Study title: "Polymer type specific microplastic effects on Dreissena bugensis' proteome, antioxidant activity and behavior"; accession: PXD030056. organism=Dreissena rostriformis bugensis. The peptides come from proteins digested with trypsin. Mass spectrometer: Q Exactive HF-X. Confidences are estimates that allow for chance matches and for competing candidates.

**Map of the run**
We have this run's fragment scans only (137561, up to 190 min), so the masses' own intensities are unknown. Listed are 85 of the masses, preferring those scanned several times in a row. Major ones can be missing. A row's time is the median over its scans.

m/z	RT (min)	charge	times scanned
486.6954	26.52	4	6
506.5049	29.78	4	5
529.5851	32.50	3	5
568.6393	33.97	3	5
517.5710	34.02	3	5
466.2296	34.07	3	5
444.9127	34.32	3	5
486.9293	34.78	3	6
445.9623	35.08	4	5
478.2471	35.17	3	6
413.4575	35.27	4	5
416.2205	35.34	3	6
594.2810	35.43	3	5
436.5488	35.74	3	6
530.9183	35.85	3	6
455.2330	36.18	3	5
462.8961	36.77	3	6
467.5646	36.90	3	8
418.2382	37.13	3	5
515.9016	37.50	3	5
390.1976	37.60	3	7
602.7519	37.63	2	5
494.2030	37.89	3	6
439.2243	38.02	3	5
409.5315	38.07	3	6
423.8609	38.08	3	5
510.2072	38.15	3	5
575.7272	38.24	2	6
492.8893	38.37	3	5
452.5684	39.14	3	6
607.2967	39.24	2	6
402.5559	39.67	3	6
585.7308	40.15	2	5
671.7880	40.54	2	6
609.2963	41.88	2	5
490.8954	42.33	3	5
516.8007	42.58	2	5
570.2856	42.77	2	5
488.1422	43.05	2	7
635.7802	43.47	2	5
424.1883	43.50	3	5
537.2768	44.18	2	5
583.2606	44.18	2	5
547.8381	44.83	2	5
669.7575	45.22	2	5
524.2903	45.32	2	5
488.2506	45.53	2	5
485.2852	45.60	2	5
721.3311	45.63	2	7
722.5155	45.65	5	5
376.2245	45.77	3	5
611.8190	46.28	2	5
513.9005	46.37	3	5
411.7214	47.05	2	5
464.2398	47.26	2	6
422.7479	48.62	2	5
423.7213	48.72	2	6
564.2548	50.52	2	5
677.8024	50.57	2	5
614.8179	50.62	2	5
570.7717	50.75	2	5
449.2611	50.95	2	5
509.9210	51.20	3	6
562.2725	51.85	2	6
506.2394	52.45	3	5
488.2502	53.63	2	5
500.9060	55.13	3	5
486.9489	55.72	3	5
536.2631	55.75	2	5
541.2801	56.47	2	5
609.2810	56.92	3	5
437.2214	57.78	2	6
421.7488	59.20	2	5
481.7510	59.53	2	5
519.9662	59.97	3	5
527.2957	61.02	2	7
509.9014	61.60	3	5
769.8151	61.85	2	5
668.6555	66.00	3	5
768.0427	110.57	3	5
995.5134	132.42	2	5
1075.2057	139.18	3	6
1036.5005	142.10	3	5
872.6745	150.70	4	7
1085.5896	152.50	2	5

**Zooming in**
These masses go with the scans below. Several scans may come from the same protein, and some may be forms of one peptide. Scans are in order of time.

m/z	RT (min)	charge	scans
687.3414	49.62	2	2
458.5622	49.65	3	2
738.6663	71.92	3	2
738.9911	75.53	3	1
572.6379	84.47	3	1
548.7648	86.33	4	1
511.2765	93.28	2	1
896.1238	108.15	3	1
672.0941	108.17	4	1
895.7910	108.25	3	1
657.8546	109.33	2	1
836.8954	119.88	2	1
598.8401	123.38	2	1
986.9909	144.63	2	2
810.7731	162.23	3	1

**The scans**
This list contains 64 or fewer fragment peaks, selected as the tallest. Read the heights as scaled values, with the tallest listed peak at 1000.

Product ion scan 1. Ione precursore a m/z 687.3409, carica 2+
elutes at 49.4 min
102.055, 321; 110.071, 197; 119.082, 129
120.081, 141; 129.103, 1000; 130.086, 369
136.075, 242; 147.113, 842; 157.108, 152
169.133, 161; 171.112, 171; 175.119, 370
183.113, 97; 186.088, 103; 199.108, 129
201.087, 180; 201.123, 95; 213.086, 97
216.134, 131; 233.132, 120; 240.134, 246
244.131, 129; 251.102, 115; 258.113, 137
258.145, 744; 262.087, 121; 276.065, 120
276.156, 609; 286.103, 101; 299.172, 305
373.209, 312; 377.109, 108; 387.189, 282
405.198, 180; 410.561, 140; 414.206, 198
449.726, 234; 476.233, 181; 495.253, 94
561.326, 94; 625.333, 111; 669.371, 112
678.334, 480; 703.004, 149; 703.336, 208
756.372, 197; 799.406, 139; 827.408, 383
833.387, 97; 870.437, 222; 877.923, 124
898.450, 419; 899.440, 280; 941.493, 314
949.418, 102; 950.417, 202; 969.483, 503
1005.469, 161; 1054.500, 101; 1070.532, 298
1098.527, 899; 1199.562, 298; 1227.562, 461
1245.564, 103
Suggested sequence: RPLEEMAAAEEK, 0.99
From: a variant or close relative of Coatomer WD associated region domain-containing protein (DPMN_161814, A0A9D4END0, Dreissena polymorpha)
Peak labels:
ion	m/z
y1	147.113
y2	276.156
y3	405.198
y4	476.233
b5	625.333
b6	756.372
b7	827.408
b7++	414.206
b8	898.450
b8++	449.726
b9	969.483
b10	1098.527
b11	1227.562
y1-H2O	129.103
y1-NH3	130.086
y2-H2O	258.145
y3-H2O	387.189
y11-H2O	1199.562
a9	941.493
a10	1070.532
prec-H2O++	678.334
internal-AE	201.087
Imm-E	102.055

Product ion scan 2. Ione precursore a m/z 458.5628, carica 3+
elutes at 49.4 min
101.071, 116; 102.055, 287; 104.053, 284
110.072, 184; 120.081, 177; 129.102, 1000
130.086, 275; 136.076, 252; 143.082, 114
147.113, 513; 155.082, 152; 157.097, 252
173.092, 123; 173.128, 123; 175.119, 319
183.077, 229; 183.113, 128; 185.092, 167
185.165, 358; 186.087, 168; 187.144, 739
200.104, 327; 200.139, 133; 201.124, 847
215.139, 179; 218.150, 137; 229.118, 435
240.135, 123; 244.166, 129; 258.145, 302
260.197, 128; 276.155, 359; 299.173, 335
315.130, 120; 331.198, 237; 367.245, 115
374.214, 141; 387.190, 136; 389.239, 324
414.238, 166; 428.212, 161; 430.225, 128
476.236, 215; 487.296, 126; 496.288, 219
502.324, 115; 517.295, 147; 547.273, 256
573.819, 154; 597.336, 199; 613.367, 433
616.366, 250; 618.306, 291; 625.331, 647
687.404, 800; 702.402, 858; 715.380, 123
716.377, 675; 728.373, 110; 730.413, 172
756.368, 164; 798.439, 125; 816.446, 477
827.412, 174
Same neutral mass as scan 1, in a different charge state and at about the same time. Recurring here: that scan's b5, b6, b7, y1, y2 and y4.
Suggested sequence: RPLEEMAAAEEK, 0.99
From: a variant or close relative of Coatomer WD associated region domain-containing protein (DPMN_161814, A0A9D4END0, Dreissena polymorpha)
Peak labels:
ion	m/z
y1	147.113
y2	276.155
y4	476.236
y5	547.273
y6	618.306
b3	367.245
b4	496.288
b5	625.331
b6	756.368
b7	827.412
y1-H2O	129.102
y1-NH3	130.086
y2-H2O	258.145
y3-H2O	387.190
b3-H2O++	175.119
b4-NH3++	240.135
a5	597.336
a6	728.373
Imm-E	102.055
Imm-M	104.053

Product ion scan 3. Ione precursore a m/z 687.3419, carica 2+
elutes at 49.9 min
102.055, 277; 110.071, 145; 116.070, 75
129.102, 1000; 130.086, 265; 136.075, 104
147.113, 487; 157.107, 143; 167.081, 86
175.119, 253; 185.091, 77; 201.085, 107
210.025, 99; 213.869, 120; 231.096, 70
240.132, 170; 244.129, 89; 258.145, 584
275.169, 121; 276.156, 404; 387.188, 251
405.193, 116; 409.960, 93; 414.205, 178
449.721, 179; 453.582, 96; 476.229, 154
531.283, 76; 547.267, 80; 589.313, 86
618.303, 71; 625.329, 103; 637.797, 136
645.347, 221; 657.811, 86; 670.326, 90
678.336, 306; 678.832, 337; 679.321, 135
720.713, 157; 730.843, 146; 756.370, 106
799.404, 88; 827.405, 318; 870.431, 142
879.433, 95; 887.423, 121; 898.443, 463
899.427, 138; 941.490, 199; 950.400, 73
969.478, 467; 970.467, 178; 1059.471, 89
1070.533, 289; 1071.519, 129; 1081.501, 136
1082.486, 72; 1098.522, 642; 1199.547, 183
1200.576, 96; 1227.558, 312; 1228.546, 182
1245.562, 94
The same precursor as scan 1. Recurring here: scan 1's b8++, b9, b10, b11, y1, y2, y3 and y4.
Suggested sequence: RPLEEMAAAEEK, 0.99
From: a variant or close relative of Coatomer WD associated region domain-containing protein (DPMN_161814, A0A9D4END0, Dreissena polymorpha)
Peak labels:
ion	m/z
y1	147.113
y2	276.156
y3	405.193
y4	476.229
y5	547.267
y6	618.303
b5	625.329
b6	756.370
b7	827.405
b7++	414.205
b8	898.443
b8++	449.721
b9	969.478
b10	1098.522
b11	1227.558
y1-H2O	129.102
y1-NH3	130.086
y2-H2O	258.145
y3-H2O	387.188
y11-H2O	1199.547
b10-NH3	1081.501
a10	1070.533
prec-H2O++	678.336
prec-NH3++	678.832
internal-AE	201.085
Imm-E	102.055

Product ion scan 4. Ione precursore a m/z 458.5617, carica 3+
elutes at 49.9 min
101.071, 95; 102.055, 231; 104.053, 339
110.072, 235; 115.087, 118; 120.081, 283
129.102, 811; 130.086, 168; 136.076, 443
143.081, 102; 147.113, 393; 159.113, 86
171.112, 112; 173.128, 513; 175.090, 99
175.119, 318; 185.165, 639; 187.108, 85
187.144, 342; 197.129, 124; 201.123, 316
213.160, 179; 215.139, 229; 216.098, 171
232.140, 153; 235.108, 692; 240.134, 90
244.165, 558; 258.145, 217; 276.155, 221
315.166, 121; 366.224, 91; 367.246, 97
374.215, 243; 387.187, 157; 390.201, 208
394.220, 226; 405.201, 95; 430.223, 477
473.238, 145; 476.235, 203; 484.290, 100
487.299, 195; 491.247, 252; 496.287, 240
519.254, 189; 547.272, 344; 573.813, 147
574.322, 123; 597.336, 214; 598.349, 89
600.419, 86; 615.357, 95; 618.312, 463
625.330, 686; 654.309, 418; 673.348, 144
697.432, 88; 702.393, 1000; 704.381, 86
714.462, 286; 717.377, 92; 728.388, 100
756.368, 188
The same precursor as scan 2. The peaks in common include scan 2's b4, b5, b6, y1, y2, y4, y5 and y6.
Suggested sequence: RPLEEMAAAEEK, 0.99
From: a variant or close relative of Coatomer WD associated region domain-containing protein (DPMN_161814, A0A9D4END0, Dreissena polymorpha)
Peak labels:
ion	m/z
y1	147.113
y2	276.155
y3	405.201
y4	476.235
y5	547.272
y6	618.312
b3	367.246
b4	496.287
b5	625.330
b6	756.368
y1-H2O	129.102
y1-NH3	130.086
y2-H2O	258.145
y3-H2O	387.187
b3-H2O++	175.119
b4-NH3++	240.134
a5	597.336
Imm-E	102.055
Imm-M	104.053

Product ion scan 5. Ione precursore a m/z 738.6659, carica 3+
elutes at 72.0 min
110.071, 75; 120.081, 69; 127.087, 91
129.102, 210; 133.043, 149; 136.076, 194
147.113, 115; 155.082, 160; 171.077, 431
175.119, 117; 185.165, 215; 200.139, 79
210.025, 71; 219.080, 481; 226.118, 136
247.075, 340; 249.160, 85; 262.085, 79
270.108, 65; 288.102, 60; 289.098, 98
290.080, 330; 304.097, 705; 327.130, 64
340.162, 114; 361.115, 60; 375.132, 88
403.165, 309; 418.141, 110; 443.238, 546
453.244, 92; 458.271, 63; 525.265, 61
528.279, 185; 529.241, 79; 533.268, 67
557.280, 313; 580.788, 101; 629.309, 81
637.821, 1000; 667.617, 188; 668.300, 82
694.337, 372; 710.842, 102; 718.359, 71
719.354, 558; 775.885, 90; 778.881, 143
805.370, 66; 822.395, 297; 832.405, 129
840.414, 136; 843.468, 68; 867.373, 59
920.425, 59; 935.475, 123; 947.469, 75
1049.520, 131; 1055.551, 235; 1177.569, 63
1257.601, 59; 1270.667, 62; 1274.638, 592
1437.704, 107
Suggested sequence: DMGAC[+57.0215]EIYPQNIQHNPNGR, 0.99
From: Coatomer WD associated region domain-containing protein (DPMN_161814, A0A9D4END0, Dreissena polymorpha)
Peak labels:
ion	m/z
y1	175.119
y4	443.238
y5	557.280
y6	694.337
y7	822.395
y8	935.475
y9	1049.520
y9++	525.265
y10	1177.569
y11	1274.638
y11++	637.821
y12	1437.704
y12++	719.354
y13++	775.885
y14++	840.414
y15++	920.425
b2	247.075
b3	304.097
b4	375.132
y7-NH3	805.370
y10-NH3++	580.788
y11-NH3	1257.601
y11-NH3++	629.309
y12-NH3++	710.842
a2	219.080
internal-PQ	226.118
internal-C[+57.0215]E-CO	262.085
internal-GAC[+57.0215]	289.098
internal-C[+57.0215]E	290.080
internal-PQN	340.162
internal-AC[+57.0215]E	361.115
internal-C[+57.0215]EI	403.165
internal-GAC[+57.0215]E	418.141
internal-PQNI	453.244
internal-PQNIQH	718.359
Imm-H	110.071
Imm-C(cam)	133.043
Imm-Y	136.076

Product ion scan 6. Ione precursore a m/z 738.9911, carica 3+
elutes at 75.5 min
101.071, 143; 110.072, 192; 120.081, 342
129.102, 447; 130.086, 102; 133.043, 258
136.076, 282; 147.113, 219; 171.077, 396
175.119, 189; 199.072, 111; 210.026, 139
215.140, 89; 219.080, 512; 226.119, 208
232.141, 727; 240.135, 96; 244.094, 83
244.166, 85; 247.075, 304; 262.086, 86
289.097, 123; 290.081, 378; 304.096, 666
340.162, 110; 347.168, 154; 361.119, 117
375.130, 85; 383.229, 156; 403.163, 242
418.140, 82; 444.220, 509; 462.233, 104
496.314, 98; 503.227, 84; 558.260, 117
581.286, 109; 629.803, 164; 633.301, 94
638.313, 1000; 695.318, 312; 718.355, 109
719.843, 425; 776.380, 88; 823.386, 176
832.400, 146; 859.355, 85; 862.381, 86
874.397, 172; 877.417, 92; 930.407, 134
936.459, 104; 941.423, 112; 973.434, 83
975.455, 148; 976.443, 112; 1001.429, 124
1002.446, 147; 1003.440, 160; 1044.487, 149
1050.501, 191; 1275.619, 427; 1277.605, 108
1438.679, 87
Compared with scan 5, this peptide measures about 0.98 Da heavier. Shared peaks include that scan's b2, b3, b4 and y1. Moved by the same mass: that scan's y4 to 444.220, y5 to 558.260, y6 to 695.318, y7 to 823.386, y8 to 936.459.
Suggested sequence: DMGAC[+57.0215]EIYPQNIQHNPN[+0.9840]GR, 0.99
From: Coatomer WD associated region domain-containing protein (DPMN_161814, A0A9D4END0, Dreissena polymorpha)
Peak labels:
ion	m/z
y1	175.119
y2	232.141
y3	347.168
y4	444.220
y5	558.260
y6	695.318
y7	823.386
y8	936.459
y9	1050.501
y11	1275.619
y11++	638.313
y12	1438.679
y12++	719.843
y13++	776.380
b2	247.075
b3	304.096
b4	375.130
y11-NH3++	629.803
y14-NH3++	832.400
y17-NH3++	976.443
a2	219.080
internal-PQ	226.119
internal-C[+57.0215]E-CO	262.086
internal-GAC[+57.0215]	289.097
internal-C[+57.0215]E	290.081
internal-PQN	340.162
internal-AC[+57.0215]E	361.119
internal-C[+57.0215]EI	403.163
internal-GAC[+57.0215]E	418.140
internal-YPQN	503.227
Imm-Q	101.071
Imm-H	110.072
Imm-C(cam)	133.043
Imm-Y	136.076

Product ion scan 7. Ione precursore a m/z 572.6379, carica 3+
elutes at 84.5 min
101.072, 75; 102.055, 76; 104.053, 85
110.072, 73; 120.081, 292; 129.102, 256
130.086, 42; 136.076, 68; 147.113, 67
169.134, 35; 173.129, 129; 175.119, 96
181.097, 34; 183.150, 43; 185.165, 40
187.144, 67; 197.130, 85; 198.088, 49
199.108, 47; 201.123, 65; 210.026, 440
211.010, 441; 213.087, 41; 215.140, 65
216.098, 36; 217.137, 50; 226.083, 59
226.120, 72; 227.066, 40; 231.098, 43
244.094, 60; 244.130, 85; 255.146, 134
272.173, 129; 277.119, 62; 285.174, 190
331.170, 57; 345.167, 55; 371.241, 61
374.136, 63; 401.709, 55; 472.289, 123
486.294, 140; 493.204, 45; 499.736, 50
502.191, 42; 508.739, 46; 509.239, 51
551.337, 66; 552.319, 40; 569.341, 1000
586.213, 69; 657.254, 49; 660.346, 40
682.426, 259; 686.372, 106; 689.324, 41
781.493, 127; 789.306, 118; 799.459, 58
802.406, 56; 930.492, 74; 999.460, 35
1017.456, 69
Suggested sequence: QDFETADKVLPTVPR, 0.99
From: Coatomer WD associated region domain-containing protein (DPMN_161814, A0A9D4END0, Dreissena polymorpha)
Peak labels:
ion	m/z
y1	175.119
y2	272.173
y3	371.241
y4	472.289
y5	569.341
y5++	285.174
y6	682.426
y7	781.493
b2	244.094
y2-NH3	255.146
y5-NH3	552.319
b2-H2O	226.083
b2-NH3	227.066
b3-NH3	374.136
b4-H2O	502.191
b7-H2O	789.306
b9-NH3	1017.456
b9-H2O++	508.739
a1	101.072
a2	216.098
internal-VP-CO	169.134
internal-TV-CO	173.129
internal-PT-H2O	181.097
internal-VP	197.130
internal-PT	199.108
internal-TV	201.123
internal-ET-H2O	213.087
internal-ET	231.098
internal-DK	244.130
internal-FE	277.119
Imm-E	102.055
Imm-F	120.081
b9-H2O++ iso1	509.239

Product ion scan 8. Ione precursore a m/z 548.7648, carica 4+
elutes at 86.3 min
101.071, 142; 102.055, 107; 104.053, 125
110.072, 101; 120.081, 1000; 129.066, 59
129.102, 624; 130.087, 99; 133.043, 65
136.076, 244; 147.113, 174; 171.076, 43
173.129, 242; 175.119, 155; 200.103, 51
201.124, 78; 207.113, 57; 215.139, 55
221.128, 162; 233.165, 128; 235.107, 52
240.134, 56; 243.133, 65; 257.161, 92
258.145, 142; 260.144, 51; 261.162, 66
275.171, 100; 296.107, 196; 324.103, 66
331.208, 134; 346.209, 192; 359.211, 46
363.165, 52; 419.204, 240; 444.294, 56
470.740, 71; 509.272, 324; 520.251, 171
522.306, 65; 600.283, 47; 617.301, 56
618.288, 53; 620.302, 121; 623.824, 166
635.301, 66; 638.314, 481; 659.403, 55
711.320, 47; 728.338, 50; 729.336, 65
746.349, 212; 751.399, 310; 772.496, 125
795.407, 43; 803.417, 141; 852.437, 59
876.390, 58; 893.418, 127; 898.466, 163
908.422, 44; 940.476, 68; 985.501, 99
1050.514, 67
Suggested sequence: TFKPDFGC[+57.0215]EGIHGGNMLGVR, 0.90
From: Coatomer WD associated region domain-containing protein (DPMN_161814, A0A9D4END0, Dreissena polymorpha)
Peak labels:
ion	m/z
y1	175.119
y3	331.208
y4	444.294
y8	803.417
y9	940.476
y9++	470.740
y17++	908.422
y2-NH3	257.161
b3-H2O	359.211
a2	221.128
Imm-E	102.055
Imm-M	104.053
Imm-H	110.072
Imm-F	120.081
Imm-C(cam)	133.043

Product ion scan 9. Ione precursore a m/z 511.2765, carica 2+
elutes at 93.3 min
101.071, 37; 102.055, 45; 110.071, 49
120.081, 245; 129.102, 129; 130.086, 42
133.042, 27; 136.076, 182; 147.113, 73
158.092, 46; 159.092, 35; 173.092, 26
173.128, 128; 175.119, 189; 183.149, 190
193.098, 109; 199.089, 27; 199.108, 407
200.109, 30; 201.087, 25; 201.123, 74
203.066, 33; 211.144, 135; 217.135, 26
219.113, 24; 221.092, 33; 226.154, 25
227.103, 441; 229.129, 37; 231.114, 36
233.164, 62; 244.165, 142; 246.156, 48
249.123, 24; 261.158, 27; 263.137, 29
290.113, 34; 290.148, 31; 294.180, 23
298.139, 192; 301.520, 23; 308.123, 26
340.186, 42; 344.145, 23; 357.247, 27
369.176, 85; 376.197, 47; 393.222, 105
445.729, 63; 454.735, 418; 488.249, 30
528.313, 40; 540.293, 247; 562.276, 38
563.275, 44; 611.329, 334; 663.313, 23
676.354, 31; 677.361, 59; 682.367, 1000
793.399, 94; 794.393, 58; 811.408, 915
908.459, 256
Suggested sequence: LPEAAFFAR, 0.99
From: Coatomer WD associated region domain-containing protein (DPMN_161814, A0A9D4END0, Dreissena polymorpha)
Peak labels:
ion	m/z
y1	175.119
y2	246.156
y3	393.222
y4	540.293
y5	611.329
y6	682.367
y7	811.408
y8	908.459
y8++	454.735
b2	211.144
b3	340.186
y1-NH3	158.092
y2-NH3	229.129
y3-NH3	376.197
y7-H2O	793.399
y8-H2O++	445.729
a2	183.149
internal-EA-CO	173.092
internal-PE-CO	199.108
internal-EA	201.087
internal-AF	219.113
internal-PE	227.103
internal-AAF	290.148
internal-PEA	298.139
internal-PEAA	369.176
internal-PEAAFF	663.313
Imm-E	102.055
Imm-F	120.081
internal-PE-CO iso1	200.109

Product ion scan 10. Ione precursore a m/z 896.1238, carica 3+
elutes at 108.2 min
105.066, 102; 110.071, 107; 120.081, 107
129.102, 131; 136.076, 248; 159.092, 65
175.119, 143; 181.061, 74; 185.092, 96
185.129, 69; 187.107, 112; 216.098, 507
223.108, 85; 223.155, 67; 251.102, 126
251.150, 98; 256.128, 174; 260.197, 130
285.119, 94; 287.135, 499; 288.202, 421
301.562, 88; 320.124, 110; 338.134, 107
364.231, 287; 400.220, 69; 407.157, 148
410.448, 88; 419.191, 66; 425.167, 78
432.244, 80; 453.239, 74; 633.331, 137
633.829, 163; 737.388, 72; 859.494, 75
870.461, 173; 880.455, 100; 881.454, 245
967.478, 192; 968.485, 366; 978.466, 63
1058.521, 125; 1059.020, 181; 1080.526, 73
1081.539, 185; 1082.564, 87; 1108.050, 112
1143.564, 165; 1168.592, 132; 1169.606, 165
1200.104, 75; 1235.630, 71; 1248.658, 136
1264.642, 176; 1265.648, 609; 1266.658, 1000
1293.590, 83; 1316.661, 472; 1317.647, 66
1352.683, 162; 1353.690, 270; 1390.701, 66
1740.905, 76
Suggested sequence: SQALAVTC[+57.0215]DPEHKFELSVQLGDLK with an M+1 precursor, 0.90
From: Coatomer WD associated region domain-containing protein (DPMN_161814, A0A9D4END0, Dreissena polymorpha)
Peak labels:
ion	m/z
y2	260.197
y4	432.244
y8	859.494
y15++	870.461
y18++	1058.521
y19++	1108.050
y20++	1143.564
y21++	1200.104
y22++	1235.630
b2	216.098
b3	287.135
b4	400.220
y1-H2O	129.102
b5-H2O	453.239
Imm-H	110.071
Imm-F	120.081
y18++ iso1	1059.020

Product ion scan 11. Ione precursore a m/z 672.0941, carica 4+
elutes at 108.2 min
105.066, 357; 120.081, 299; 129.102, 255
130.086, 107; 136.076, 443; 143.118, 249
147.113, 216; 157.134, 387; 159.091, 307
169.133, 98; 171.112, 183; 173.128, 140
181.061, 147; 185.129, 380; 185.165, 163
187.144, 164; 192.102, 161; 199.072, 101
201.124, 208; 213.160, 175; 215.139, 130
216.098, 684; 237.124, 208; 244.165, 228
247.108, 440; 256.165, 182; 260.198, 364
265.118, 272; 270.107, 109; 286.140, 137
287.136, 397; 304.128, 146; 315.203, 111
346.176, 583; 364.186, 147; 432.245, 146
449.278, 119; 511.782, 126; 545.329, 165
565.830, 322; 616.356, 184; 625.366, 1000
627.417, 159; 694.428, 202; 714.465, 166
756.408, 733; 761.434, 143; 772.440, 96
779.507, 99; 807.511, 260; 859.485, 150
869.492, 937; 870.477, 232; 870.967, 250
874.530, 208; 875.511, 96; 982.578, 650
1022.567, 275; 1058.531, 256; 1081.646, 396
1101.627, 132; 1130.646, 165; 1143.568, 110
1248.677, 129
Suggested sequence: SQALAVTC[+57.0215]DPEHKFELSVQLGDLK, 0.99
From: Coatomer WD associated region domain-containing protein (DPMN_161814, A0A9D4END0, Dreissena polymorpha)
Peak labels:
ion	m/z
y1	147.113
y2	260.198
y4	432.245
y5	545.329
y8	859.485
y10	1101.627
y11	1248.677
y15++	870.477
y18++	1058.531
y20++	1143.568
b2	216.098
b3	287.136
y1-H2O	129.102
y1-NH3	130.086
b2-NH3	199.072
b3-NH3	270.107
internal-ALA	256.165
internal-LGD	286.140
Imm-F	120.081

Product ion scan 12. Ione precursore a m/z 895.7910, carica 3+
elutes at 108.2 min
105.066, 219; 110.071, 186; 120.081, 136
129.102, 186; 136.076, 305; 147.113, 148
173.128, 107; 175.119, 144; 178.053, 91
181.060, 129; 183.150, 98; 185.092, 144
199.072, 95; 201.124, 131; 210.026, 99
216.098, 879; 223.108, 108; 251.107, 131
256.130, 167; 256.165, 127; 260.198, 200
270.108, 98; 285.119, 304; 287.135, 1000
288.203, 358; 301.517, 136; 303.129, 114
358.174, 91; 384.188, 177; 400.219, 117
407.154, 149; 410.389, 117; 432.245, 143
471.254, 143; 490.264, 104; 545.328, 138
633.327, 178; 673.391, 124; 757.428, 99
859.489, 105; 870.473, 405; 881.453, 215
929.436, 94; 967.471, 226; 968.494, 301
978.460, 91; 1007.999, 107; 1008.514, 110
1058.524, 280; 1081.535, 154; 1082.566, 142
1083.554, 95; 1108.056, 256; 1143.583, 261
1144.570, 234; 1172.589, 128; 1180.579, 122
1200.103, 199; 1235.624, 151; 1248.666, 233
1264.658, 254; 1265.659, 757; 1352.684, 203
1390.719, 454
Same neutral mass as scan 11, at another charge and at about the same time. Recurring here: that scan's y1, y2, y4, y5, y8, y15++, y18++ and y20++.
Suggested sequence: SQALAVTC[+57.0215]DPEHKFELSVQLGDLK, 0.99
From: Coatomer WD associated region domain-containing protein (DPMN_161814, A0A9D4END0, Dreissena polymorpha)
Peak labels:
ion	m/z
y1	147.113
y2	260.198
y4	432.245
y5	545.328
y6	673.391
y8	859.489
y13++	757.428
y15++	870.473
y17++	1007.999
y18++	1058.524
y19++	1108.056
y20++	1143.583
y21++	1200.103
y22++	1235.624
b2	216.098
b3	287.135
b4	400.219
b5	471.254
y1-H2O	129.102
b2-NH3	199.072
b3-NH3	270.108
internal-VT-CO	173.128
internal-VT	201.124
internal-ALA	256.165
Imm-H	110.071
Imm-F	120.081

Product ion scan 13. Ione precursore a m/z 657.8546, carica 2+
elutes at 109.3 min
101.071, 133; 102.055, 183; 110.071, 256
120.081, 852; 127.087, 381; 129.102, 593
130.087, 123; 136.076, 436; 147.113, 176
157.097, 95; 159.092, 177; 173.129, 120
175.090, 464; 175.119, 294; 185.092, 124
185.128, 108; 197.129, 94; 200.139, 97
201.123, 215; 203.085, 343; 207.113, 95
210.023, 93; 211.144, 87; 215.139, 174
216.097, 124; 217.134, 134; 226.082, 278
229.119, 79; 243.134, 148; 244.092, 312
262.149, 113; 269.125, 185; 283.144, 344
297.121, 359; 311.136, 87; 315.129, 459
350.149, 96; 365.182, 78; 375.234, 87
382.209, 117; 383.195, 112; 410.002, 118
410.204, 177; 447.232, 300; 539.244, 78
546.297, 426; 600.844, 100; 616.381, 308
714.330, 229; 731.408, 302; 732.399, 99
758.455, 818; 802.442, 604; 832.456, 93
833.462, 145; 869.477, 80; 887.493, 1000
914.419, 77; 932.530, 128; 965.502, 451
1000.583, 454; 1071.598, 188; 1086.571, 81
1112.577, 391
Suggested sequence: ENALEVLVNTGR, 0.99
From: Coatomer WD associated region domain-containing protein (DPMN_161814, A0A9D4END0, Dreissena polymorpha)
Peak labels:
ion	m/z
y1	175.119
y4	447.232
y5	546.297
y7	758.455
y8	887.493
y9	1000.583
y10	1071.598
b2	244.092
b3	315.129
y8-H2O	869.477
b2-H2O	226.082
b3-H2O	297.121
b4-H2O	410.204
b5-H2O	539.244
b9-NH3	965.502
a1	102.055
a2	216.097

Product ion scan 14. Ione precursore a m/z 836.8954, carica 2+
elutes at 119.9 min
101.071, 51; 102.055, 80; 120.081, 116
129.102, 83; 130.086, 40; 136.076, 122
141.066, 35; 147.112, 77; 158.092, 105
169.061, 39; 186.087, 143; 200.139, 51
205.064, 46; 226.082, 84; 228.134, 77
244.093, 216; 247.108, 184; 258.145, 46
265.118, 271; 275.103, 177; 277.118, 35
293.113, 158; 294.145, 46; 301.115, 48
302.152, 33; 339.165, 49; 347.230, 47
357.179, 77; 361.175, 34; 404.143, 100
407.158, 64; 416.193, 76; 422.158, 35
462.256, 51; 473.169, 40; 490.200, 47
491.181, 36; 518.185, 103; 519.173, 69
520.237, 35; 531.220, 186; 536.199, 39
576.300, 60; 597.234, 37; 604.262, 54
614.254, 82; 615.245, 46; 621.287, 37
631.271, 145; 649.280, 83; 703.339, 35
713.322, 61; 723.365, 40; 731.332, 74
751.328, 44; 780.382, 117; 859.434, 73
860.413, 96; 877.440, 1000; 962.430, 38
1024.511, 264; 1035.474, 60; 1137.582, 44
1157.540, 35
Suggested sequence: EYENLFPGFNDTVK, 0.99
From: Coatomer WD associated region domain-containing protein (DPMN_161814, A0A9D4END0, Dreissena polymorpha)
Peak labels:
ion	m/z
y1	147.112
y3	347.230
y4	462.256
y5	576.300
y6	723.365
y7	780.382
y8	877.440
y9	1024.511
y10	1137.582
b2	293.113
b3	422.158
b4	536.199
b5	649.280
y1-H2O	129.102
y1-NH3	130.086
y8-H2O	859.434
y8-NH3	860.413
b2-H2O	275.103
b3-H2O	404.143
b4-H2O	518.185
b4-NH3	519.173
b5-H2O	631.271
a1	102.055
a2	265.118
a5	621.287
internal-NL-CO	200.139
internal-EN-H2O	226.082
internal-NL	228.134
internal-EN	244.093
internal-FPG	302.152
internal-ENL-H2O	339.165
internal-ENL	357.179
internal-YEN	407.158
internal-PGFN	416.193
internal-YENL	520.237
internal-PGFND	531.220
Imm-F	120.081
Imm-Y	136.076

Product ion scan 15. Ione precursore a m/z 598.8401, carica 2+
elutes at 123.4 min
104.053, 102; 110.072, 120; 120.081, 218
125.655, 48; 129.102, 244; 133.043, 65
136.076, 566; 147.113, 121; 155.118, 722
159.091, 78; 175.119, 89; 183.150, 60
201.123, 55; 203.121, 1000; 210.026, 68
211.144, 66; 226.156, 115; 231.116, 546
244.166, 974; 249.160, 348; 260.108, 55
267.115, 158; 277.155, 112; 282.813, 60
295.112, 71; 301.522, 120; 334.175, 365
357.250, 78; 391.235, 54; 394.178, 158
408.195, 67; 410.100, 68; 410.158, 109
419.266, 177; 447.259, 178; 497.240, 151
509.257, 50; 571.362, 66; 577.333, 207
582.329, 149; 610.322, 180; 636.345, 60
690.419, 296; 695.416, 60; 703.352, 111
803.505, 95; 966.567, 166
Suggested sequence: VMYILGYIPK, 0.99
From: Coatomer WD associated region domain-containing protein (DPMN_161814, A0A9D4END0, Dreissena polymorpha)
Peak labels:
ion	m/z
y1	147.113
y2	244.166
y3	357.250
y5	577.333
y6	690.419
y7	803.505
y8	966.567
b2	231.116
b3	394.178
y1-H2O	129.102
y2-H2O	226.156
a2	203.121
internal-IP-CO	183.150
internal-IP	211.144
internal-YI-CO	249.160
internal-MY-CO	267.115
internal-YI	277.155
internal-MY	295.112
internal-LGY	334.175
internal-MYI	408.195
internal-YILG	447.259
Imm-M	104.053
Imm-Y	136.076

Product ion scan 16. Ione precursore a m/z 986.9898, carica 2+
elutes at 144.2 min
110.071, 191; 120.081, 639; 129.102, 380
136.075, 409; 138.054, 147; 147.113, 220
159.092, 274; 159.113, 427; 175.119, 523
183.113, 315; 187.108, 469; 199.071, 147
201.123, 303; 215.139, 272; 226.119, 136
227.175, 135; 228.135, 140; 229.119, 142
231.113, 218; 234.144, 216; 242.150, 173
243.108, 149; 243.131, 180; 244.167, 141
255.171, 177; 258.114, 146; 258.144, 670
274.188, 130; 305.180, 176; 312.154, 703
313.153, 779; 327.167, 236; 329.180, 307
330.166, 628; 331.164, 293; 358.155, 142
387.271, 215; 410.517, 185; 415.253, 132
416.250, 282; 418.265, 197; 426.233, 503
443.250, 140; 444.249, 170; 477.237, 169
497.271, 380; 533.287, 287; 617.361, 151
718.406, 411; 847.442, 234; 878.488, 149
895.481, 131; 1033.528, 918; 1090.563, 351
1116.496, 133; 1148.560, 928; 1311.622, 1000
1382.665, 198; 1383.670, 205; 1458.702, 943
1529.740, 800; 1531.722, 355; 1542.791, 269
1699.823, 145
Suggested sequence: unknown

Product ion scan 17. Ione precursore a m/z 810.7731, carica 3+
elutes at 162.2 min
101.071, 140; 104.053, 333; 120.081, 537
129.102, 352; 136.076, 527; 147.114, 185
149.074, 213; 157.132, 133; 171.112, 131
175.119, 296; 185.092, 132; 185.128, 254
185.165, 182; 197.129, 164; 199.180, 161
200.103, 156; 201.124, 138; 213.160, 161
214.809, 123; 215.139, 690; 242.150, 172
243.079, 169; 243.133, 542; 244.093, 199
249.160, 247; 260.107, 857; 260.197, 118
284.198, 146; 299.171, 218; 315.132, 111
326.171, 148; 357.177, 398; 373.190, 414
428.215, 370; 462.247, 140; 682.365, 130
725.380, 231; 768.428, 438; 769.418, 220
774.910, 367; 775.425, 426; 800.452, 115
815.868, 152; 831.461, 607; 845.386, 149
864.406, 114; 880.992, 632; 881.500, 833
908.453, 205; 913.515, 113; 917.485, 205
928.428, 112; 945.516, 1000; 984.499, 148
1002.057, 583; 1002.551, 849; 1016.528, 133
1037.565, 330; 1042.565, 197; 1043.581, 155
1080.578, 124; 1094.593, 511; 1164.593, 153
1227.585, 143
Compared with scan 9, the neutral mass is about 1408.76 Da heavier. The peaks in common include that scan's y1, y6 and y8.
Suggested sequence: LENALEVLVNTGRLPEAAFFAR, 0.99
From: Coatomer WD associated region domain-containing protein (DPMN_161814, A0A9D4END0, Dreissena polymorpha)
Peak labels:
ion	m/z
y1	175.119
y6	682.365
y8	908.453
y13++	725.380
y14++	774.910
y15++	831.461
y16++	880.992
y17++	945.516
y18++	1002.057
y19++	1037.565
y20++	1094.593
b2	243.133
b3	357.177
b4	428.215
b7	769.418
a2	215.139
internal-AL-CO	157.132
internal-AL	185.128
internal-VL-CO	185.165
internal-VL	213.160
internal-EN	244.093
internal-NAL	299.171
internal-ENA	315.132
Imm-F	120.081
y16++ iso1	881.500
y18++ iso1	1002.551

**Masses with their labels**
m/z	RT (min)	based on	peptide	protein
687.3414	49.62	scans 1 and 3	RPLEEMAAAEEK	a variant or close relative of Coatomer WD associated region domain-containing protein (A0A9D4END0)
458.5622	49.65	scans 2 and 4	RPLEEMAAAEEK	a variant or close relative of Coatomer WD associated region domain-containing protein (A0A9D4END0)
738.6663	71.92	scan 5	DMGAC[+57.0215]EIYPQNIQHNPNGR	Coatomer WD associated region domain-containing protein (A0A9D4END0)
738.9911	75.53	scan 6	DMGAC[+57.0215]EIYPQNIQHNPN[+0.9840]GR	Coatomer WD associated region domain-containing protein (A0A9D4END0)
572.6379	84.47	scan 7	QDFETADKVLPTVPR	Coatomer WD associated region domain-containing protein (A0A9D4END0)
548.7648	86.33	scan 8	TFKPDFGC[+57.0215]EGIHGGNMLGVR	Coatomer WD associated region domain-containing protein (A0A9D4END0)
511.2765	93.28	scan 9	LPEAAFFAR	Coatomer WD associated region domain-containing protein (A0A9D4END0)
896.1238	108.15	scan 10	SQALAVTC[+57.0215]DPEHKFELSVQLGDLK with an M+1 precursor	Coatomer WD associated region domain-containing protein (A0A9D4END0)
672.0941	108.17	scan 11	SQALAVTC[+57.0215]DPEHKFELSVQLGDLK	Coatomer WD associated region domain-containing protein (A0A9D4END0)
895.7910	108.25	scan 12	SQALAVTC[+57.0215]DPEHKFELSVQLGDLK	Coatomer WD associated region domain-containing protein (A0A9D4END0)
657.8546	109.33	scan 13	ENALEVLVNTGR	Coatomer WD associated region domain-containing protein (A0A9D4END0)
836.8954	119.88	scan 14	EYENLFPGFNDTVK	Coatomer WD associated region domain-containing protein (A0A9D4END0)
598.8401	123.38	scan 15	VMYILGYIPK	Coatomer WD associated region domain-containing protein (A0A9D4END0)
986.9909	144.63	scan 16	unassigned	-
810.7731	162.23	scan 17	LENALEVLVNTGRLPEAAFFAR	Coatomer WD associated region domain-containing protein (A0A9D4END0)

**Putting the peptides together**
- Scans 1, 2, 3, 4, 5, 6, 7, 8, 9, 10, 11, 12, 13, 14, 15 and 17: 10 peptides of Coatomer WD associated region domain-containing protein (DPMN_161814, A0A9D4END0, Dreissena polymorpha) or of its close relatives.